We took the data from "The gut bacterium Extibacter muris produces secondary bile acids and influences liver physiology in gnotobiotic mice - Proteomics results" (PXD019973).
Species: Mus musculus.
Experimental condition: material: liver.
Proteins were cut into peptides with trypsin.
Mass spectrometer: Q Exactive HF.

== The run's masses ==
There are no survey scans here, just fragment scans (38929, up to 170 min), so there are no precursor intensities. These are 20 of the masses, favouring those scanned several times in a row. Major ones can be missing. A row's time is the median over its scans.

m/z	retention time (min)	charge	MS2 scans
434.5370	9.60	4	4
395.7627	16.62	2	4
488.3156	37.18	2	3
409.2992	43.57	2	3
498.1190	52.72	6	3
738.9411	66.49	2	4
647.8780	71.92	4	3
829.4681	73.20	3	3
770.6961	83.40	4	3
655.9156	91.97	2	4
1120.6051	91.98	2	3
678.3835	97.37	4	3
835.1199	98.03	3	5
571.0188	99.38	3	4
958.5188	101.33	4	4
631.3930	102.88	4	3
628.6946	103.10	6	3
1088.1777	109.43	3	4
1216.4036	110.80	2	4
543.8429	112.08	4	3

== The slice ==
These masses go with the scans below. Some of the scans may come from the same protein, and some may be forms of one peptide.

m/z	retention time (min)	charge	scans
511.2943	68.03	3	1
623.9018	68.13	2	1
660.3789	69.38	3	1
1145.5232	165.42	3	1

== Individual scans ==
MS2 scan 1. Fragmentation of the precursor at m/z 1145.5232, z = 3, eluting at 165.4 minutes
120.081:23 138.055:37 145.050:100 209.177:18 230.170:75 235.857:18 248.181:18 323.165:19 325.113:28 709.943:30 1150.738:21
Peptide matches: no peptide assigned

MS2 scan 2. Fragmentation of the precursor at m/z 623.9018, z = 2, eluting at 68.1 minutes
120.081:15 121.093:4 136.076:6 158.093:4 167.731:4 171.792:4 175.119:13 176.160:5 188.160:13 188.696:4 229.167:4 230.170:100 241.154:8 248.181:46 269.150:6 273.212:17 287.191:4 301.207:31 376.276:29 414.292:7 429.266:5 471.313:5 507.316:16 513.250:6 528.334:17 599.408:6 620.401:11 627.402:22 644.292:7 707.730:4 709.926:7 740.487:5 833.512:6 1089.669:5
Peptide matches: {"[TMT6plex]-ALGGVIMK[TMT6plex]": 0.99}
Assignments: 376.276 -> y1; 507.316 -> y2; 620.401 -> y3; 833.512 -> y6; 301.207 -> b1; 414.292 -> b2; 471.313 -> b3; 528.334 -> b4; 627.402 -> b5; 740.487 -> b6; 273.212 -> a1; 599.408 -> a5; 230.170 -> intact tag

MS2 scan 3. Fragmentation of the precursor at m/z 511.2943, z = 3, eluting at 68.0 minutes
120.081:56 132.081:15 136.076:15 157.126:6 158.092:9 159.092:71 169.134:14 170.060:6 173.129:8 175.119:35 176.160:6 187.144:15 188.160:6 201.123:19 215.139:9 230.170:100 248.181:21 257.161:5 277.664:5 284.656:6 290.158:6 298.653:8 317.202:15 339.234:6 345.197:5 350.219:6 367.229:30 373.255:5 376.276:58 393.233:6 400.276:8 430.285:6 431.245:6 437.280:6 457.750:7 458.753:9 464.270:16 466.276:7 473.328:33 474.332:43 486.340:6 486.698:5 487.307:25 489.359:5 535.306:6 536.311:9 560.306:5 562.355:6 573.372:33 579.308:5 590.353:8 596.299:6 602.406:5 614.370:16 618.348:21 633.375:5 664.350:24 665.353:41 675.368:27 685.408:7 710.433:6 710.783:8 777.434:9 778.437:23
Peptide matches: {"[TMT6plex]-SLGMGFHSLVVR": 0.99}
Assignments: 175.119 -> y1; 373.255 -> y3; 486.340 -> y4; 573.372 -> y5; 710.433 -> y6; 317.202 -> b1; 430.285 -> b2; 487.307 -> b3; 618.348 -> b4; 675.368 -> b5; 158.092 -> y1-NH3; 257.161 -> y2-NH3; 590.353 -> a4; 120.081 -> immonium F; 230.170 -> intact tag

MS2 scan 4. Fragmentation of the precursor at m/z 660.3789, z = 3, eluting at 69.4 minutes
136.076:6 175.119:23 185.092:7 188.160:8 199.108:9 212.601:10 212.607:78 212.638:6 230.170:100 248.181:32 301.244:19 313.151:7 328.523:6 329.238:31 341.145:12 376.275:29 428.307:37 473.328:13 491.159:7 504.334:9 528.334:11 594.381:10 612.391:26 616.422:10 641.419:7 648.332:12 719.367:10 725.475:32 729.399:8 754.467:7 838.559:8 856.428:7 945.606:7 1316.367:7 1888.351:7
Peptide matches: {"[TMT6plex]-VVPSLLVADHAESSAVR": 0.99}
Assignments: 175.119 -> y1; 648.332 -> y6; 719.367 -> y7; 856.428 -> y8; 329.238 -> b1; 428.307 -> b2; 612.391 -> b4; 725.475 -> b5; 838.559 -> b6; 594.381 -> b4-H2O; 301.244 -> a1; 230.170 -> intact tag

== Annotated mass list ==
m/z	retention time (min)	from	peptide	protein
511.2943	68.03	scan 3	[TMT6plex]-SLGMGFHSLVVR	Slco1b2
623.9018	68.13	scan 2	[TMT6plex]-ALGGVIMK[TMT6plex]	Slco1b2
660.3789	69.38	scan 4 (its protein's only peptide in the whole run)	[TMT6plex]-VVPSLLVADHAESSAVR	Dsg2 (rests on one peptide)
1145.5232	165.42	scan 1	unknown	-

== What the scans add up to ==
- Scans 2 and 3: 2 peptides of Solute carrier organic anion transporter family member 1B2 (Slco1b2, Q9JJL3). These scans cover residues 40-47 and 565-576 of its 689 residues.